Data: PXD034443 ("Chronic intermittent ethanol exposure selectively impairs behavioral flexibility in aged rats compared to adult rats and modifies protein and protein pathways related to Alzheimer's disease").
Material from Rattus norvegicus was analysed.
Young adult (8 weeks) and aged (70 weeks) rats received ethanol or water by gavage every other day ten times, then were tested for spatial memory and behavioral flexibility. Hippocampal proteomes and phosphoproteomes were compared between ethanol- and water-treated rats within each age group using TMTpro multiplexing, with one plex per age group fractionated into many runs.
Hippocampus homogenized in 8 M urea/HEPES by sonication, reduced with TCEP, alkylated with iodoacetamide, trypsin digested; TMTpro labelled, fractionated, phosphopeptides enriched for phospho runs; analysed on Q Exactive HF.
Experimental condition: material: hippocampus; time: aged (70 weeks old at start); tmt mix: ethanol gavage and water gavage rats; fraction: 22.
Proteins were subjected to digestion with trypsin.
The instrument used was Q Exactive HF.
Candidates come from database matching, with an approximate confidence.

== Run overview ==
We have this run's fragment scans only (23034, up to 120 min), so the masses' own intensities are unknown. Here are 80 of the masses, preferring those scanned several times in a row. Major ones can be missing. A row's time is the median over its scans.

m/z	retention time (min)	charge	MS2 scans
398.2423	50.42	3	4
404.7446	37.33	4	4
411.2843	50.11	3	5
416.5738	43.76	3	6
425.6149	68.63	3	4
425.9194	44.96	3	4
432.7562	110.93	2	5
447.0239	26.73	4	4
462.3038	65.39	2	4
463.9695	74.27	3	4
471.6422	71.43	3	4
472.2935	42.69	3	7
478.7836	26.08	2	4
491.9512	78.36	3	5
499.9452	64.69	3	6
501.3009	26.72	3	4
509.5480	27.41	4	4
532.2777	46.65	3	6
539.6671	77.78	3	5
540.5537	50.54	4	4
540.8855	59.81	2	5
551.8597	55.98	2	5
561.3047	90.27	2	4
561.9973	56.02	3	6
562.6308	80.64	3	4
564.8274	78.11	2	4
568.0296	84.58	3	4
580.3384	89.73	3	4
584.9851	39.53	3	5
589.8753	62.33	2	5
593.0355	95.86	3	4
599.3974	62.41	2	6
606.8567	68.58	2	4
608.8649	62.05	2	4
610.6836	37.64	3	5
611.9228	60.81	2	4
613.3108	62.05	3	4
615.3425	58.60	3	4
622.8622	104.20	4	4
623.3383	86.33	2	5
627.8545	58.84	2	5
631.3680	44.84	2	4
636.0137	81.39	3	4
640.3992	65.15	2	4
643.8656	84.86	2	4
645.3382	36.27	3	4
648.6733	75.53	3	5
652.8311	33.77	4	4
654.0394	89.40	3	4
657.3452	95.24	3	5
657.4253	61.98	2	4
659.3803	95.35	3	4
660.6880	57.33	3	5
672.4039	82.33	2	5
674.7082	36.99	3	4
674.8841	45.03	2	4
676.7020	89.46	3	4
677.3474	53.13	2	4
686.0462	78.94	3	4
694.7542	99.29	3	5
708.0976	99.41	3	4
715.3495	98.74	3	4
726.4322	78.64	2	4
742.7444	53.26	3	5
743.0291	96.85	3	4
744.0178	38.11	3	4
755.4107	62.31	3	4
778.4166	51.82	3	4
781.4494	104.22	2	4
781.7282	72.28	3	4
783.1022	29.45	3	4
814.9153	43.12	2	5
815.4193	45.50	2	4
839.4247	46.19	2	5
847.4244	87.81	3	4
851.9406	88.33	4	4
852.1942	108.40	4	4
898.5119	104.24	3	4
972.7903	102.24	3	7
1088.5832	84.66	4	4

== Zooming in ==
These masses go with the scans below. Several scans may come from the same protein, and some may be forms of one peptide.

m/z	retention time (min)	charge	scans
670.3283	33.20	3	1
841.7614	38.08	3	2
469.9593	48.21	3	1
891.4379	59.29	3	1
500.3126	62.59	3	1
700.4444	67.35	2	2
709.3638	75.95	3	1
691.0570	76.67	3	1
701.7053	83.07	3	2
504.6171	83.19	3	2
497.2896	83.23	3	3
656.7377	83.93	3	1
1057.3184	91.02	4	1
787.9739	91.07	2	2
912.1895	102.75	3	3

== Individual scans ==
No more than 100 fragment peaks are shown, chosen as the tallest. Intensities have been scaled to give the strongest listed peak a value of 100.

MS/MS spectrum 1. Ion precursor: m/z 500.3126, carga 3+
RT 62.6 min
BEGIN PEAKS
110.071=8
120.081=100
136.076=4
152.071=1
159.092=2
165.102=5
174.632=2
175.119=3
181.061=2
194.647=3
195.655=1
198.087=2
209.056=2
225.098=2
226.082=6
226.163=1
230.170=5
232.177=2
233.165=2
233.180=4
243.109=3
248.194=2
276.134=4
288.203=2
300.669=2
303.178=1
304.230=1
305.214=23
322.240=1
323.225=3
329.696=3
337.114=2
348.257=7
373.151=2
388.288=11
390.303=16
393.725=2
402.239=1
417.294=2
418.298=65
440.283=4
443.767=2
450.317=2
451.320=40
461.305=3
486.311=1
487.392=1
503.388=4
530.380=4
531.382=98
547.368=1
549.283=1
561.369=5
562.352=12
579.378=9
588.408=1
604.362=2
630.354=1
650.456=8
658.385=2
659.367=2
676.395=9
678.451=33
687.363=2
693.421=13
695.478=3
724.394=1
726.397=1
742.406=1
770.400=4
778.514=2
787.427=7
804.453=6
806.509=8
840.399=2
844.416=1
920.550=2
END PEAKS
Shortlist:
  (tmtpro)-ILFQNQK(tmtpro) (prob. 0.99)
Protein: LDL receptor related protein 1B (Lrp1b, F1M443)
Annotated peaks: 120.081: F immonium, 226.163: y1^2, 243.109: int(QN), 276.134: int(FQ), 305.214: cleaved tag, 390.303: a1, 418.298: b1, 451.320: y1, 503.388: a2, 531.382: b2, 561.369: y2-18, 562.352: y2-17, 579.378: y2, 650.456: a3, 676.395: y3-17, 678.451: b3, 693.421: y3, 778.514: a4, 804.453: y4-17, 806.509: b4, 920.550: b5

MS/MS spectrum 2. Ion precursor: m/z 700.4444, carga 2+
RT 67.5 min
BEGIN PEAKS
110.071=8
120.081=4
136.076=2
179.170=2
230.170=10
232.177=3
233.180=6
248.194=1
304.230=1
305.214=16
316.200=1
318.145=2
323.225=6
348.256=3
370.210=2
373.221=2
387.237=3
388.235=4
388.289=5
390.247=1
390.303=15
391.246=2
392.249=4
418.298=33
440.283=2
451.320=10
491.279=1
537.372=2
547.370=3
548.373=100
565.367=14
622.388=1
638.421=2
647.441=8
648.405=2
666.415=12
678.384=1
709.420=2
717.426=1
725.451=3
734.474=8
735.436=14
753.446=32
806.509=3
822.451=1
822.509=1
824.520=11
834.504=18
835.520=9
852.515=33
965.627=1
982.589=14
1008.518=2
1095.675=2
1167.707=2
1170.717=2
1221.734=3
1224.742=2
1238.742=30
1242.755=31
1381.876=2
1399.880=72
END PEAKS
Shortlist:
  (tmtpro)-IFTSVPK(tmtpro) (prob. 0.99)
Protein: BolA family member 3 (Bola3, A0ABK0LLV6)
Annotated peaks: 120.081: F immonium, 305.214: cleaved tag, 390.303: a1, 418.298: b1, 451.320: y1, 537.372: a2, 548.373: y2, 565.367: b2, 638.421: a3, 647.441: y3, 648.405: b3-18, 666.415: b3, 725.451: a4, 734.474: y4, 735.436: b4-18, 753.446: b4, 824.520: a5, 834.504: b5-18, 835.520: y5, 852.515: b5, 982.589: y6, 1399.880: precursor

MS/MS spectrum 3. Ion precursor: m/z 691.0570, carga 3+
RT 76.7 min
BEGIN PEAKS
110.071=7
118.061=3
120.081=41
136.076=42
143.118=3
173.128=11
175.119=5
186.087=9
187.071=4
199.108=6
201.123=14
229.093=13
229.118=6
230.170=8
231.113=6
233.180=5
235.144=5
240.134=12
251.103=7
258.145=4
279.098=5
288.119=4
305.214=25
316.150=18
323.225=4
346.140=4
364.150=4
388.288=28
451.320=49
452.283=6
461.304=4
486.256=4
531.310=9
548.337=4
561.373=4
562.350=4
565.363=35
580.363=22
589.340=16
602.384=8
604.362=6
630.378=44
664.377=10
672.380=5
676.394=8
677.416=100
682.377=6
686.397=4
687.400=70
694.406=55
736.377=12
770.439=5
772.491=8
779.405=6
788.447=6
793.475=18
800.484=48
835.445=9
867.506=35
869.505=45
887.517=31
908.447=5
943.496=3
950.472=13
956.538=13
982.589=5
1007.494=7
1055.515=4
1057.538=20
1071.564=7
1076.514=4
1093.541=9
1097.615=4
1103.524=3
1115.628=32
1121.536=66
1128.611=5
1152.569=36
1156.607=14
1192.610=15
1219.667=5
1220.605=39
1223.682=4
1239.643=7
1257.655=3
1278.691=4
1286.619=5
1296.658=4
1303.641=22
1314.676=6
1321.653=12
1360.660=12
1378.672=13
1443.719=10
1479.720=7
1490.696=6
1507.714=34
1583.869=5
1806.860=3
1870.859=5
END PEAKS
Shortlist:
  (tmtpro)-EPVGLSIDYVENK(tmtpro) (prob. 0.99)
Protein: LDL receptor related protein 1B (Lrp1b, F1M443)
Annotated peaks: 136.076: Y immonium, 240.134: int(GLS-18), 258.145: int(GLS), 305.214: cleaved tag, 316.150: int(SID), 451.320: y1, 531.310: b2, 548.337: y2-17, 565.363: y2, 602.384: a3, 630.378: b3, 676.394: y3-18, 687.400: b4, 694.406: y3, 772.491: a5, 793.475: y4, 800.484: b5, 869.505: b6-18, 887.517: b6, 956.538: y5, 982.589: b7-18, 1071.564: y6, 1097.615: b8-18, 1115.628: b8, 1278.691: b9
Likely also present: (tmtpro)-FHM(ox)VDGNVTGEFTDLVPEK(tmtpro) [z=4] - 580.363: y2, 589.340: b2, 677.416: y3, 736.377: b3, 835.445: b4, 950.472: b5, 1007.494: b6, 1121.536: b7, 1220.605: b8, 1321.653: b9, 1378.672: b10, 1507.714: b11, 1870.859: b14

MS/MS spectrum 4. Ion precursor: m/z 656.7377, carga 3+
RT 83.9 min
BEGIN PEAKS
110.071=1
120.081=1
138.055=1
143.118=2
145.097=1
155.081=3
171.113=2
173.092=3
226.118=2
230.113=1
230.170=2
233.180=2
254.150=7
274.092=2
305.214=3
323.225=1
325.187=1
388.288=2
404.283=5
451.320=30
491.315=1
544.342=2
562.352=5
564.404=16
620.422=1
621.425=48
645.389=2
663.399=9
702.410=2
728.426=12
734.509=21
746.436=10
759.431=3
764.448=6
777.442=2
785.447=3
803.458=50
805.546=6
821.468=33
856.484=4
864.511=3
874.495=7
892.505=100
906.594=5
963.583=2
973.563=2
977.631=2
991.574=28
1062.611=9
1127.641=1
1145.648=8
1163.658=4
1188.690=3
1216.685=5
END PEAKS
Shortlist:
  (tmtpro)-VSATTGAVATALGLK(tmtpro) (prob. 0.99)
Protein: Sideroflexin-3 (Sfxn3, Q9JHY2)
Annotated peaks: 143.118: int(AV-28), 145.097: int(AT-28), 155.081: int(AT-18), 171.113: int(AV), 173.092: int(AT), 230.113: int(TGA), 305.214: cleaved tag, 404.283: b1, 451.320: y1, 491.315: b2, 544.342: b3-18, 562.352: b3, 564.404: y2, 621.425: y3, 645.389: b4-18, 663.399: b4, 734.509: y4, 746.436: b5-18, 764.448: b5, 803.458: b6-18, 805.546: y5, 821.468: b6, 864.511: a7, 874.495: b7-18, 892.505: b7, 906.594: y6, 963.583: a8, 973.563: b8-18, 977.631: y7, 991.574: b8, 1062.611: b9, 1145.648: b10-18, 1163.658: b10, 1216.685: b11-18

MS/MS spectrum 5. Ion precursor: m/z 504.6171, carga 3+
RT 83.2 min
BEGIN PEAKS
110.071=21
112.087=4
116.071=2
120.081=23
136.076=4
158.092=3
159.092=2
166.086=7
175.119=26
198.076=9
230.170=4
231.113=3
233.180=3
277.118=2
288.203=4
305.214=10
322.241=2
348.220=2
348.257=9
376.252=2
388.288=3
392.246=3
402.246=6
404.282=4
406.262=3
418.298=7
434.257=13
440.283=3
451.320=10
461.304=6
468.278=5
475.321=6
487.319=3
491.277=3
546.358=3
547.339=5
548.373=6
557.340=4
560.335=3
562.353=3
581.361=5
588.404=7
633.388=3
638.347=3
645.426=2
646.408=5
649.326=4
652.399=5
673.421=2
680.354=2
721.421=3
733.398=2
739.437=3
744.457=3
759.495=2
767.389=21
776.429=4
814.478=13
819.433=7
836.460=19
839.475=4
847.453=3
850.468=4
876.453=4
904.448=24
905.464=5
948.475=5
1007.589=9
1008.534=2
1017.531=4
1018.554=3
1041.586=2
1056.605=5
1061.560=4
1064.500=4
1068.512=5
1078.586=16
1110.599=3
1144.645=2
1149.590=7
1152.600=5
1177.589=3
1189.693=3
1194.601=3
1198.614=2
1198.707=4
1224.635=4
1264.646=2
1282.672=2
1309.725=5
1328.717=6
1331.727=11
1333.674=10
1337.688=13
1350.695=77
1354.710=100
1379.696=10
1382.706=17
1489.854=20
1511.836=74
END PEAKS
Shortlist:
  (tmtpro)-EIEGLLENIR + a sodium ion in place of a proton (+21.982 Da) (site open) (prob. 0.40)
Protein: Kinesin-like protein (Kif3a, A0A8I6AP89), if the peptide is right
Annotated peaks: 112.087: R-17 immonium, 158.092: y1-17, 175.119: y1, 288.203: y2, 305.214: cleaved tag, 402.246: y3, 406.262: a1, 434.257: b1, 547.339: b2, 649.326: y5-17, 733.398: b4, 819.433: y7-17, 836.460: y7, 948.475: y8-17, 1061.560: y9-17, 1078.586: y9, 1110.599: b7, 1224.635: b8, 1511.836: precursor

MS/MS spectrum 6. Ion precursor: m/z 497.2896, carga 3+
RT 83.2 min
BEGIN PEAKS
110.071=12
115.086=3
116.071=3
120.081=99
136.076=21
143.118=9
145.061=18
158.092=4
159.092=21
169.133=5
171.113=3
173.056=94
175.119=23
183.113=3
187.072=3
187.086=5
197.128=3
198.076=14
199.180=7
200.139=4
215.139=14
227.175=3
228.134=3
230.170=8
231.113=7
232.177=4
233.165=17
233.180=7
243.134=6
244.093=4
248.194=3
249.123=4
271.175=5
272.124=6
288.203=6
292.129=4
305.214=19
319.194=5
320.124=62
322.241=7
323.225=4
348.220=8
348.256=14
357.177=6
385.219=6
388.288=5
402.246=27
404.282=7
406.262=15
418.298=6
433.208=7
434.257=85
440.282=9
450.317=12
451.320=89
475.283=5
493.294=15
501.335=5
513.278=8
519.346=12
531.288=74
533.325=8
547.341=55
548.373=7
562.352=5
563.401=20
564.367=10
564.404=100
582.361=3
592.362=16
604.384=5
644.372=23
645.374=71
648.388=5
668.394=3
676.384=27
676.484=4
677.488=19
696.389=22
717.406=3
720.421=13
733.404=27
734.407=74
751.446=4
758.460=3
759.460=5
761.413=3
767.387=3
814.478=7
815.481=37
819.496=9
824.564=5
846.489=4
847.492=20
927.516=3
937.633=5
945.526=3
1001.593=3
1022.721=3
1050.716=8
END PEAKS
Shortlist:
  (tmtpro)-EIEGLLENIR (prob. 0.99)
Protein: Kinesin-like protein (Kif3a, A0A8I6AP89)
Annotated peaks: 158.092: y1-17, 175.119: y1, 271.175: y2-17, 288.203: y2, 305.214: cleaved tag, 357.177: int(LEN), 385.219: y3-17, 402.246: y3, 406.262: a1, 434.257: b1, 513.278: y4-18, 519.346: a2, 531.288: y4, 547.341: b2, 644.372: y5, 648.388: a3, 676.384: b3, 733.404: b4, 814.478: y7, 846.489: b5

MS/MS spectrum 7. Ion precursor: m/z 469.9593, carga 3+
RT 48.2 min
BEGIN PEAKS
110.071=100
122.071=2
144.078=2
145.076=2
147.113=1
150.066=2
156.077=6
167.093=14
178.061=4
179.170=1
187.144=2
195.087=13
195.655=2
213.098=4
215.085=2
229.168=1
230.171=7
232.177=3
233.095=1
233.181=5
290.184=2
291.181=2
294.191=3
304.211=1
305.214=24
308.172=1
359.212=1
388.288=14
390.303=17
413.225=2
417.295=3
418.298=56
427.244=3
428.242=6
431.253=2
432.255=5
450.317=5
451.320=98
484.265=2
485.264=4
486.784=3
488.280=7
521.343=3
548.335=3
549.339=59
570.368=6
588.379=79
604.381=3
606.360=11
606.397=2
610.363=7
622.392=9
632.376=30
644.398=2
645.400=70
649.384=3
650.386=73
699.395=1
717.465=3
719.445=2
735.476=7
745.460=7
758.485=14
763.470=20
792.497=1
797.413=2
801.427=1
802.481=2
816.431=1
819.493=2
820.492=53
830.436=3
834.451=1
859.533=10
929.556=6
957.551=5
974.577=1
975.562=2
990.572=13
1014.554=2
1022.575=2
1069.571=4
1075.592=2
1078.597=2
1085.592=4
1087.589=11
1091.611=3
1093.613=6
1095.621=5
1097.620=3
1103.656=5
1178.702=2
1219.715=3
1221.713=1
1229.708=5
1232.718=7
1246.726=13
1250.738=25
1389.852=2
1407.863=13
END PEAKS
Shortlist:
  (tmtpro)-IMTLGHK(tmtpro) (prob. 0.99)
Protein: Kinesin-like protein (Kif3a, A0A8I6AP89)
Annotated peaks: 110.071: H immonium, 167.093: int(GH-28), 195.087: int(GH), 215.085: int(MT-18), 233.095: int(MT), 305.214: cleaved tag, 308.172: int(LGH), 390.303: a1, 418.298: b1, 451.320: y1, 486.784: y6-18^2, 521.343: a2, 549.339: b2, 570.368: y2-18, 588.379: y2, 622.392: a3, 632.376: b3-18, 645.400: y3, 650.386: b3, 735.476: a4, 745.460: b4-18, 758.485: y4, 763.470: b4, 792.497: a5, 802.481: b5-18, 820.492: b5, 859.533: y5, 929.556: a6, 957.551: b6, 990.572: y6, 1407.863: precursor

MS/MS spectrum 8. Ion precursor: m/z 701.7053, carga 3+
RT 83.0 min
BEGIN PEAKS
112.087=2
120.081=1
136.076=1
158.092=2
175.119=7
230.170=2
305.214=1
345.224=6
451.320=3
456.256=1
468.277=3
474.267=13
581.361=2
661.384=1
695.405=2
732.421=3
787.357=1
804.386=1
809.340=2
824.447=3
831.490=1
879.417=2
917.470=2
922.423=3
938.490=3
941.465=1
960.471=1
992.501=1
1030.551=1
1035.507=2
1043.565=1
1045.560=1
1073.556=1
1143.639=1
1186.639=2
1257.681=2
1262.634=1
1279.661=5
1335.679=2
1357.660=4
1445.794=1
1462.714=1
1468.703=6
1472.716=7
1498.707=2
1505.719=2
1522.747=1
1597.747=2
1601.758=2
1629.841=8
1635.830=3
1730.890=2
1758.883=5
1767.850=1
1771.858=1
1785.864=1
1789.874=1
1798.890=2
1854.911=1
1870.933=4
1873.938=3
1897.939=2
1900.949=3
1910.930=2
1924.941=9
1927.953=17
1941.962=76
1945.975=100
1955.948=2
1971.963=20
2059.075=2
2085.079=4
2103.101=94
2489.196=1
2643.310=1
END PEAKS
Shortlist:
  (tmtpro)-YINENLIINTDELGR + a sodium ion in place of a proton (+21.982 Da) (site open) (prob. 0.40)
Protein: T-complex protein 1 subunit alpha (Tcp1, P28480), if the peptide is right
Annotated peaks: 112.087: R-17 immonium, 136.076: Y immonium, 158.092: y1-17, 175.119: y1, 305.214: cleaved tag, 345.224: y3, 456.256: y4-18, 468.277: b1, 474.267: y4, 581.361: b2, 695.405: b3, 787.357: y7-17, 804.386: y7, 917.470: y8, 960.471: b5, 1030.551: y9, 1045.560: a6, 1073.556: b6, 1143.639: y10, 1186.639: b7, 1257.681: y11, 1505.719: y13-17, 1522.747: y13, 1629.841: b11, 1635.830: y14, 1730.890: a12, 1758.883: b12, 2103.101: precursor

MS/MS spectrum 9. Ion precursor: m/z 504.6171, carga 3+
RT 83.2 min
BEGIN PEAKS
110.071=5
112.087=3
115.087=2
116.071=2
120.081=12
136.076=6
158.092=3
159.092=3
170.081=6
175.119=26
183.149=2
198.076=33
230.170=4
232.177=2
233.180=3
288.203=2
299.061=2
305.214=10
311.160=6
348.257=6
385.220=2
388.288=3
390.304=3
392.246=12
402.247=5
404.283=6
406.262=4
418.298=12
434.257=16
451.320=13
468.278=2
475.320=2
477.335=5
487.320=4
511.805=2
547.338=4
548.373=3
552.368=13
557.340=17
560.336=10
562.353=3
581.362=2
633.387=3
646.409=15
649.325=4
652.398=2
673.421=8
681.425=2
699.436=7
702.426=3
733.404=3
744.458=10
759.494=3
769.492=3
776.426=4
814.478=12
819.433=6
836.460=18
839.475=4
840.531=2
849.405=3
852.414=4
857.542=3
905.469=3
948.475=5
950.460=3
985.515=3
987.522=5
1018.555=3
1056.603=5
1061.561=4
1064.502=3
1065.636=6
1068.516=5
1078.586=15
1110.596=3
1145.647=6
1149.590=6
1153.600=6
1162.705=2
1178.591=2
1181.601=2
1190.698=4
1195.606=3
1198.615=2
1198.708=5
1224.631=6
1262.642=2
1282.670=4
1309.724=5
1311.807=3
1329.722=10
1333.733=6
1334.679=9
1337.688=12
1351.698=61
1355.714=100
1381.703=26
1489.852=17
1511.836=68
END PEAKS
Compared with scan 6, this peptide measures about 21.98 Da heavier. Recurring here: that scan's b1, b2, b4, y1, y2 and y3. Moved by the same mass: scan 6's y7 to 836.460.
Shortlist:
  (tmtpro)-EIEGLLENIR with a sodium ion in place of a proton (+21.982 Da) (unlocalised) (prob. 0.90)
Protein: Kinesin-like protein (Kif3a, A0A8I6AP89)
Annotated peaks: 112.087: R-17 immonium, 158.092: y1-17, 175.119: y1, 288.203: y2, 305.214: cleaved tag, 385.220: y3-17, 402.247: y3, 406.262: a1, 434.257: b1, 547.338: b2, 649.325: y5-17, 733.404: b4, 819.433: y7-17, 836.460: y7, 948.475: y8-17, 1061.561: y9-17, 1078.586: y9, 1110.596: b7, 1224.631: b8, 1511.836: precursor

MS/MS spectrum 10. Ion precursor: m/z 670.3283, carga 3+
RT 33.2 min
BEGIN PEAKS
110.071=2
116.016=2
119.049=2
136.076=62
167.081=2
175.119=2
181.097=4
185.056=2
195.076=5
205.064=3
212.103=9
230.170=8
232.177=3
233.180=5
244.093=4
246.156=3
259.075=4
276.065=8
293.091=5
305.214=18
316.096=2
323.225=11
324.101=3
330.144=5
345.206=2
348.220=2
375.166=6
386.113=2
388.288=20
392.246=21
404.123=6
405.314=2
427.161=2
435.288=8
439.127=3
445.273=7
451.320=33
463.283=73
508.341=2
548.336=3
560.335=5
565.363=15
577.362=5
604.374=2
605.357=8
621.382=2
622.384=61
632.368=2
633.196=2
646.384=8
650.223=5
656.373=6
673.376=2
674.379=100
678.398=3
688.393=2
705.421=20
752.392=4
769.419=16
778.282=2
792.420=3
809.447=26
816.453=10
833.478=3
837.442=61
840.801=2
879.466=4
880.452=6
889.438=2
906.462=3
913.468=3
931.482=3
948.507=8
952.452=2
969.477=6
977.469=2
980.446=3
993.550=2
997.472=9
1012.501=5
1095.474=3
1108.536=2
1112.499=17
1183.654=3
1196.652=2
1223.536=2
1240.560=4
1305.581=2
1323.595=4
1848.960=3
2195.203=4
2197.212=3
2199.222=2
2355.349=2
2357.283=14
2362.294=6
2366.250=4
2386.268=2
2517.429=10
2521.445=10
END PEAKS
Shortlist:
  (tmtpro)-SAPNYC(cam)DQM(ox)GNK(tmtpro) (prob. 0.99)
Protein: Serine/threonine-protein phosphatase 5 (Ppp5c, P53042)
Annotated peaks: 136.076: Y immonium, 205.064: int(M(ox)G), 212.103: int(PN), 244.093: int(DQ), 276.065: int(C(cam)D), 305.214: cleaved tag, 324.101: int(YC(cam)), 375.166: int(PNY), 392.246: b1, 404.123: int(C(cam)DQ), 435.288: a2, 439.127: int(YC(cam)D), 445.273: b2-18, 451.320: y1, 463.283: b2, 548.336: y2-17, 560.335: b3, 565.363: y2, 604.374: y3-18, 605.357: y3-17, 622.384: y3, 646.384: a4, 650.223: int(PNYC(cam)D), 656.373: b4-18, 674.379: b4, 705.421: y4-64, 752.392: y4-17, 769.419: y4, 778.282: int(PNYC(cam)DQ), 809.447: a5, 833.478: y5-64, 837.442: b5, 880.452: y5-17, 948.507: y6-64, 969.477: a6, 980.446: b6-17, 997.472: b6, 1012.501: y6, 1095.474: b7-17, 1108.536: y7-64, 1112.499: b7, 1223.536: b8-17, 1240.560: b8, 1323.595: b9-64

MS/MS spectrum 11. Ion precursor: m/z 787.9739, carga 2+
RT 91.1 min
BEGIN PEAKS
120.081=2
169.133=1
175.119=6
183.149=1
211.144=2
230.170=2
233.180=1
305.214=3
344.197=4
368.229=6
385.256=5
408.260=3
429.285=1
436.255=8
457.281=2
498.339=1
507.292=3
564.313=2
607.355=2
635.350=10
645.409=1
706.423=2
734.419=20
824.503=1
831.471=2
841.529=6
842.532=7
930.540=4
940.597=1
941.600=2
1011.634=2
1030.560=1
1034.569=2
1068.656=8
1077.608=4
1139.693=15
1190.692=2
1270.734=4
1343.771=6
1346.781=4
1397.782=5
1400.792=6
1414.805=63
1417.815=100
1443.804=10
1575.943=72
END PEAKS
Shortlist:
  (tmtpro)-MAGAVPVFIPLR (prob. 0.99)
Protein: Kynurenine--oxoglutarate transaminase 3 (Kyat3, Q58FK9)
Annotated peaks: 120.081: F immonium, 175.119: y1, 305.214: cleaved tag, 344.197: int(PVF), 368.229: y3-17, 385.256: y3, 408.260: a1, 436.255: b1, 457.281: int(PVFI), 498.339: y4, 507.292: b2, 564.313: b3, 607.355: a4, 635.350: b4, 645.409: y5, 706.423: a5, 734.419: b5, 824.503: y7-17, 831.471: b6, 841.529: y7, 930.540: b7, 940.597: y8, 1011.634: y9, 1068.656: y10, 1077.608: b8, 1139.693: y11, 1190.692: b9

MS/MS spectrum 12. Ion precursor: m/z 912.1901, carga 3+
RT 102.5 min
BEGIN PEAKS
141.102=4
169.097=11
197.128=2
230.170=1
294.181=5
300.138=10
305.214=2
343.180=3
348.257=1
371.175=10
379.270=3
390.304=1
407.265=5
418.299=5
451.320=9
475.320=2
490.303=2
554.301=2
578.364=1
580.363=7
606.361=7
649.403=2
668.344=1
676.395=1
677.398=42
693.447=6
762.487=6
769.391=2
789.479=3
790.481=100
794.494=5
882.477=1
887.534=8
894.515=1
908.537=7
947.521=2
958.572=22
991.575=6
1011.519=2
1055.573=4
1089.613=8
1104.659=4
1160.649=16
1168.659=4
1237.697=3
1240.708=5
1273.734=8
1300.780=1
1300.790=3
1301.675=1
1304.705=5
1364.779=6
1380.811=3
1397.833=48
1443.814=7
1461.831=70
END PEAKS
Shortlist:
  (tmtpro)-IGMAIPAMAIPPVIM(ox)NTLEK(tmtpro) (prob. 0.99)
Protein: Sideroflexin-3 (Sfxn3, Q9JHY2)
Annotated peaks: 141.102: int(PA-28), 169.097: int(PA), 197.128: int(PV), 294.181: int(PPV), 300.138: int(PAM), 305.214: cleaved tag, 371.175: int(PAMA), 390.304: a1, 407.265: int(IPPV), 418.299: b1, 451.320: y1, 475.320: b2, 554.301: int(PPVIM(ox)), 578.364: a3, 580.363: y2, 606.361: b3, 649.403: a4, 668.344: int(PPVIM(ox)N), 677.398: b4, 693.447: y3, 762.487: a5, 790.481: b5, 794.494: y4, 887.534: b6, 908.537: y5, 958.572: b7, 991.575: y6-64, 1055.573: y6, 1089.613: b8, 1104.659: y7-64, 1160.649: b9, 1168.659: y7, 1273.734: b10, 1300.780: y9-64, 1364.779: y9, 1397.833: y10-64, 1443.814: y10-18, 1461.831: y10

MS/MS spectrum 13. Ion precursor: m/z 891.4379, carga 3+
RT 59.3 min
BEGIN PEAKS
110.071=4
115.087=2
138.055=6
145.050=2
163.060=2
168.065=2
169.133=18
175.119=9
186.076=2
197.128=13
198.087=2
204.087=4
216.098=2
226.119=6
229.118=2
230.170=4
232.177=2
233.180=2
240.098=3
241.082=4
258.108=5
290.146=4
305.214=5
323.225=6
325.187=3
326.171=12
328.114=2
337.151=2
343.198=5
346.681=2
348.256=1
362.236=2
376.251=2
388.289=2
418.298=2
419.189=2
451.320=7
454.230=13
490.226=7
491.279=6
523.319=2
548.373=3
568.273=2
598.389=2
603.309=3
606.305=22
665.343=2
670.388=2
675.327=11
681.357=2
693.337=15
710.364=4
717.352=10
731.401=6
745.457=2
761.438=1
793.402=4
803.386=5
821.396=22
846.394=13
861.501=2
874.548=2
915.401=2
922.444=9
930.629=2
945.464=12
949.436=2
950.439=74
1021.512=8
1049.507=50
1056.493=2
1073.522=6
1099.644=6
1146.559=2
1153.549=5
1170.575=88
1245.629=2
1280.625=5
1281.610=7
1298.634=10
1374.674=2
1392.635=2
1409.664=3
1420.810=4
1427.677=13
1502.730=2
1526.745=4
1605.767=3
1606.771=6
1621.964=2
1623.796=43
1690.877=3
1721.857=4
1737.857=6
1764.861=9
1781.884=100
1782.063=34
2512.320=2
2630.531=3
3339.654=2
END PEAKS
Shortlist:
  (tmtpro)-GEDSQEVPVEQPQVENIAEDR (prob. 0.99)
Protein: Phosphatidylinositol-3,5-bisphosphate 3-phosphatase MTMR3 (Mtmr3, Q5PQT2)
Annotated peaks: 169.133: int(VP-28), 175.119: y1, 197.128: int(VP), 198.087: int(SQ-18), 216.098: int(SQ), 226.119: int(QP), 229.118: int(EV), 240.098: int(QE-18), 258.108: int(QE), 290.146: y2, 305.214: cleaved tag, 325.187: int(PQV), 326.171: int(EVP), 362.236: b1, 419.189: y3, 454.230: int(QEVP), 490.226: y4, 491.279: b2, 568.273: int(PQVEN), 603.309: y5, 606.305: b3, 665.343: a4, 675.327: b4-18, 681.357: int(PQVENI), 693.337: b4, 717.352: y6, 793.402: a5, 803.386: b5-18, 821.396: b5, 846.394: y7, 922.444: a6, 945.464: y8, 950.439: b6, 1021.512: a7, 1049.507: b7, 1056.493: y9-17, 1073.522: y9, 1146.559: b8, 1153.549: y10-17, 1170.575: y10, 1245.629: b9, 1280.625: y11-18, 1281.610: y11-17, 1298.634: y11, 1374.674: b10, 1409.664: y12-18, 1427.677: y12, 1502.730: b11, 1526.745: y13, 1606.771: y14-17, 1623.796: y14

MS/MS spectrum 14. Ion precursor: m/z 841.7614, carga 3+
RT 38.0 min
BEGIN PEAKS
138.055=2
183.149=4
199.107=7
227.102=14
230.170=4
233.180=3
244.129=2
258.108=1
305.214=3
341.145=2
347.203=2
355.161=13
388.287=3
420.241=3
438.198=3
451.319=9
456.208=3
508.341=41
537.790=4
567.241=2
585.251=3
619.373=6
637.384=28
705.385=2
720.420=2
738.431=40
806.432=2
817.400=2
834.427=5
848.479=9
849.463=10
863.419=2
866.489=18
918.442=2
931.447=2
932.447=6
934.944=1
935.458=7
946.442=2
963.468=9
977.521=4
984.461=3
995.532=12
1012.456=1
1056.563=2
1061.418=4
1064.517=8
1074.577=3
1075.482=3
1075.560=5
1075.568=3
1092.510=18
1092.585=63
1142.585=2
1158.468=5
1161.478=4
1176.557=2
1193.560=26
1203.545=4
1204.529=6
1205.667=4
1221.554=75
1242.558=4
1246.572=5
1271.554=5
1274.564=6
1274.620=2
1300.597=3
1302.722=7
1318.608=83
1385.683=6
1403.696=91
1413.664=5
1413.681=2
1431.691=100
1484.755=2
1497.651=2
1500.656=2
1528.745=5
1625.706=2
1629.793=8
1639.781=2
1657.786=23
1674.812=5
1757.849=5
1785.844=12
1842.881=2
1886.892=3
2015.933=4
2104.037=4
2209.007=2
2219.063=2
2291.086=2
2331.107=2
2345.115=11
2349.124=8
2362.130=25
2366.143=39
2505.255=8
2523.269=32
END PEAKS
Shortlist:
  (tmtpro)-DREEEEEPLPEQTEGK(tmtpro) (prob. 0.99)
Protein: WD repeat-containing protein 81 (Wdr81, D4A929)
Annotated peaks: 199.107: int(EP-28), 227.102: int(EP), 258.108: int(EQ), 305.214: cleaved tag, 355.161: int(PEQ), 420.241: b1, 451.319: y1, 456.208: int(PEQT), 508.341: y2, 537.790: y7-18^2, 585.251: int(PEQTE), 619.373: y3-18, 637.384: y3, 705.385: b3, 720.420: y4-18, 738.431: y4, 806.432: a4, 817.400: b4-17, 834.427: b4, 848.479: y5-18, 849.463: y5-17, 866.489: y5, 934.944: b13-18^2, 946.442: b5-17, 963.468: b5, 977.521: y6-18, 995.532: y6, 1064.517: a6, 1074.577: y7-18, 1075.482: b6-17, 1075.560: y7-17, 1092.510: b6, 1092.585: y7, 1193.560: a7, 1203.545: b7-18, 1204.529: b7-17, 1205.667: y8, 1221.554: b7, 1300.597: b8-18, 1302.722: y9, 1318.608: b8, 1403.696: a9, 1413.681: b9-18, 1431.691: b9, 1528.745: b10, 1629.793: a11, 1639.781: b11-18, 1657.786: b11, 1757.849: a12, 1785.844: b12, 1886.892: b13, 2015.933: b14, 2104.037: y15, 2523.269: precursor

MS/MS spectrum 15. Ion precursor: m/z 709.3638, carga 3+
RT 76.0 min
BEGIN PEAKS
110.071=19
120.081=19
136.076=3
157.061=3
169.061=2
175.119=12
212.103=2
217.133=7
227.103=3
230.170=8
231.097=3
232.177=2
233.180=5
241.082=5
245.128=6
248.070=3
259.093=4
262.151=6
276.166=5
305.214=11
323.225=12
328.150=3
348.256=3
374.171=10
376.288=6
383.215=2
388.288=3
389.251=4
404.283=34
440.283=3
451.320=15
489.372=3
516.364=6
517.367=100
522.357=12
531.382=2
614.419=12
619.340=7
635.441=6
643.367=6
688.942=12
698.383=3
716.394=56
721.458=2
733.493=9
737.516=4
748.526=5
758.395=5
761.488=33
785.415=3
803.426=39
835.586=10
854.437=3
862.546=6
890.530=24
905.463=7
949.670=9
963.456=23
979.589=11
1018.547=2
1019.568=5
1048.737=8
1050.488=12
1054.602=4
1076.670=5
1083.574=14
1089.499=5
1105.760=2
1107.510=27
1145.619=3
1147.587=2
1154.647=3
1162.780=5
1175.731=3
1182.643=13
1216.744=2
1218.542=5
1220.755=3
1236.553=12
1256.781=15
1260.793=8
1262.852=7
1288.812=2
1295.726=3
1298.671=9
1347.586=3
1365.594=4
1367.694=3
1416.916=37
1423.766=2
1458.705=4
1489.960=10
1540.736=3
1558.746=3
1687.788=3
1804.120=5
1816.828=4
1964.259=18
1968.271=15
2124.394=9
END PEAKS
Shortlist:
  (tmtpro)-VLPFEEGSC(cam)SPETLTR (prob. 0.99)
Protein: WD repeat-containing protein 81 (Wdr81, D4A929)
Annotated peaks: 120.081: F immonium, 175.119: y1, 217.133: int(PF-28), 227.103: int(PE), 231.097: int(ET), 241.082: int(EE-18), 245.128: int(PF), 248.070: int(SC(cam)), 259.093: int(EE), 276.166: y2, 305.214: cleaved tag, 328.150: int(PET), 374.171: int(PFE), 376.288: a1, 389.251: y3, 404.283: b1, 489.372: a2, 517.367: b2, 614.419: b3, 619.340: y5, 698.383: y6-18, 716.394: y6, 733.493: a4, 761.488: b4, 785.415: y7-18, 803.426: y7, 890.530: b5, 963.456: y8, 1019.568: b6, 1050.488: y9, 1089.499: y10-18, 1107.510: y10, 1145.619: b8-18, 1218.542: y11-18, 1236.553: y11, 1347.586: y12-18, 1365.594: y12

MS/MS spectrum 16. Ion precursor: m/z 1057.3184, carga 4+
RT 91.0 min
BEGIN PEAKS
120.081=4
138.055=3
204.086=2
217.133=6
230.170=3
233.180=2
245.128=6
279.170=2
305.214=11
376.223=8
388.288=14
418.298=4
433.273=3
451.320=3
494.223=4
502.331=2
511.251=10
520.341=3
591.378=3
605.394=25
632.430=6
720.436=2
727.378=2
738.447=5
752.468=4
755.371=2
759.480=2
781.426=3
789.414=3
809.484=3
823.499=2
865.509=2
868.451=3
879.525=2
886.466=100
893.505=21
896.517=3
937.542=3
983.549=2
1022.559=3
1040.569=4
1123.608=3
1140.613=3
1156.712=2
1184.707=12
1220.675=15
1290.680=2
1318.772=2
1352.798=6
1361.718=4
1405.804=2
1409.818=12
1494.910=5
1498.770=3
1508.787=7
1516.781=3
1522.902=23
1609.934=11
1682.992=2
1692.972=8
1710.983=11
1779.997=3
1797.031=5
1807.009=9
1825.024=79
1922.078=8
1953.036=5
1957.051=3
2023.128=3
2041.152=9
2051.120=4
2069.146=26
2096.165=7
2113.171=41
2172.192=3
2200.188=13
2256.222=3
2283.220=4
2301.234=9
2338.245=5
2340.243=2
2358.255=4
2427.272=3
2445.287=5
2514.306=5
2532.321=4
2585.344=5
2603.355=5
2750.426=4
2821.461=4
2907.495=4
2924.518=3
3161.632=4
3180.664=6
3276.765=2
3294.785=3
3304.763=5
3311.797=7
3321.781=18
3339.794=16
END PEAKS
Shortlist:
  (tmtpro)-LGQRPLSQPAGISTNPFMTGSSAFASK(tmtpro)PPTTNPFL (prob. 0.99)
Protein: ArfGAP with FG repeats 2 (Agfg2, A0A8I6GAX8)
Annotated peaks: 120.081: F immonium, 217.133: int(PF-28), 245.128: int(PF), 279.170: y2, 305.214: cleaved tag, 376.223: y3, 418.298: b1, 502.331: int(SK(tmtpro)-18), 511.251: int(PPTTN), 520.341: int(SK(tmtpro)), 591.378: int(ASK(tmtpro)), 738.447: int(FASK(tmtpro)), 759.480: b4, 789.414: y7, 868.451: y8-18, 886.466: y8, 1156.712: a8, 1184.707: b8, 1318.772: y9, 1352.798: b10, 1405.804: y10, 1409.818: b11, 1494.910: a12, 1522.902: b12, 1609.934: b13, 1682.992: a14, 1692.972: b14-18, 1710.983: b14, 1797.031: a15, 1807.009: b15-18, 1825.024: b15, 1922.078: b16, 2041.152: a17, 2051.120: b17-18, 2069.146: b17, 2172.192: a18, 2200.188: b18, 2283.220: b19-18, 2301.234: b19, 2340.243: b20-18, 2358.255: b20, 2427.272: b21-18, 2445.287: b21, 2514.306: b22-18, 2532.321: b22, 2585.344: b23-18, 2603.355: b23, 2750.426: b24, 2821.461: b25

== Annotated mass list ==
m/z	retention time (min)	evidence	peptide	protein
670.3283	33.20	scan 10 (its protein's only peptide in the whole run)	(tmtpro)-SAPNYC(cam)DQM(ox)GNK(tmtpro)	Ppp5c (rests on one peptide)
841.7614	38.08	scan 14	(tmtpro)-DREEEEEPLPEQTEGK(tmtpro)	Wdr81
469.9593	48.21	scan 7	(tmtpro)-IMTLGHK(tmtpro)	Kif3a
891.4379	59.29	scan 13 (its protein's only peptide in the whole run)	(tmtpro)-GEDSQEVPVEQPQVENIAEDR	Mtmr3 (rests on one peptide)
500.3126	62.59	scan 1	(tmtpro)-ILFQNQK(tmtpro)	Lrp1b
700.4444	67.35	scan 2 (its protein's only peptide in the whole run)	(tmtpro)-IFTSVPK(tmtpro)	Bola3 (rests on one peptide)
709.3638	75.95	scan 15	(tmtpro)-VLPFEEGSC(cam)SPETLTR	Wdr81
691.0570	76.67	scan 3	(tmtpro)-EPVGLSIDYVENK(tmtpro)	Lrp1b
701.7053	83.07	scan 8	(tmtpro)-YINENLIINTDELGR and a sodium ion in place of a proton (+21.982 Da), position not fixed by the fragments (only a guess)	Tcp1, if the peptide is right
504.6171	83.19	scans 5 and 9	(tmtpro)-EIEGLLENIR, carrying a sodium ion in place of a proton (+21.982 Da) at an undetermined site	Kif3a
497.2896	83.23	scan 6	(tmtpro)-EIEGLLENIR	Kif3a
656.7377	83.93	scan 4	(tmtpro)-VSATTGAVATALGLK(tmtpro)	Sfxn3
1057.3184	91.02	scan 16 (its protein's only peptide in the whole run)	(tmtpro)-LGQRPLSQPAGISTNPFMTGSSAFASK(tmtpro)PPTTNPFL	Agfg2 (rests on one peptide)
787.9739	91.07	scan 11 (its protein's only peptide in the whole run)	(tmtpro)-MAGAVPVFIPLR	Kyat3 (rests on one peptide)
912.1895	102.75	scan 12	(tmtpro)-IGMAIPAMAIPPVIM(ox)NTLEK(tmtpro)	Sfxn3

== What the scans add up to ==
- Scans 1 and 3: 2 peptides of LDL receptor related protein 1B (Lrp1b, F1M443). These scans cover residues 1404-1423 of its 4243 residues.
- Scans 4 and 12: 2 peptides of Sideroflexin-3 (Sfxn3, Q9JHY2). These scans cover residues 151-165 and 233-252 of its 321 residues.
- Scans 6, 7 and 9: 2 peptides of Kinesin-like protein (Kif3a, A0A8I6AP89). These scans cover residues 198-204 and 570-579 of its 720 residues. Scan 5 may belong here too.
- Scans 14 and 15: 2 peptides of WD repeat-containing protein 81 (Wdr81, D4A929). These scans cover residues 120-135 and 1193-1208 of its 1933 residues.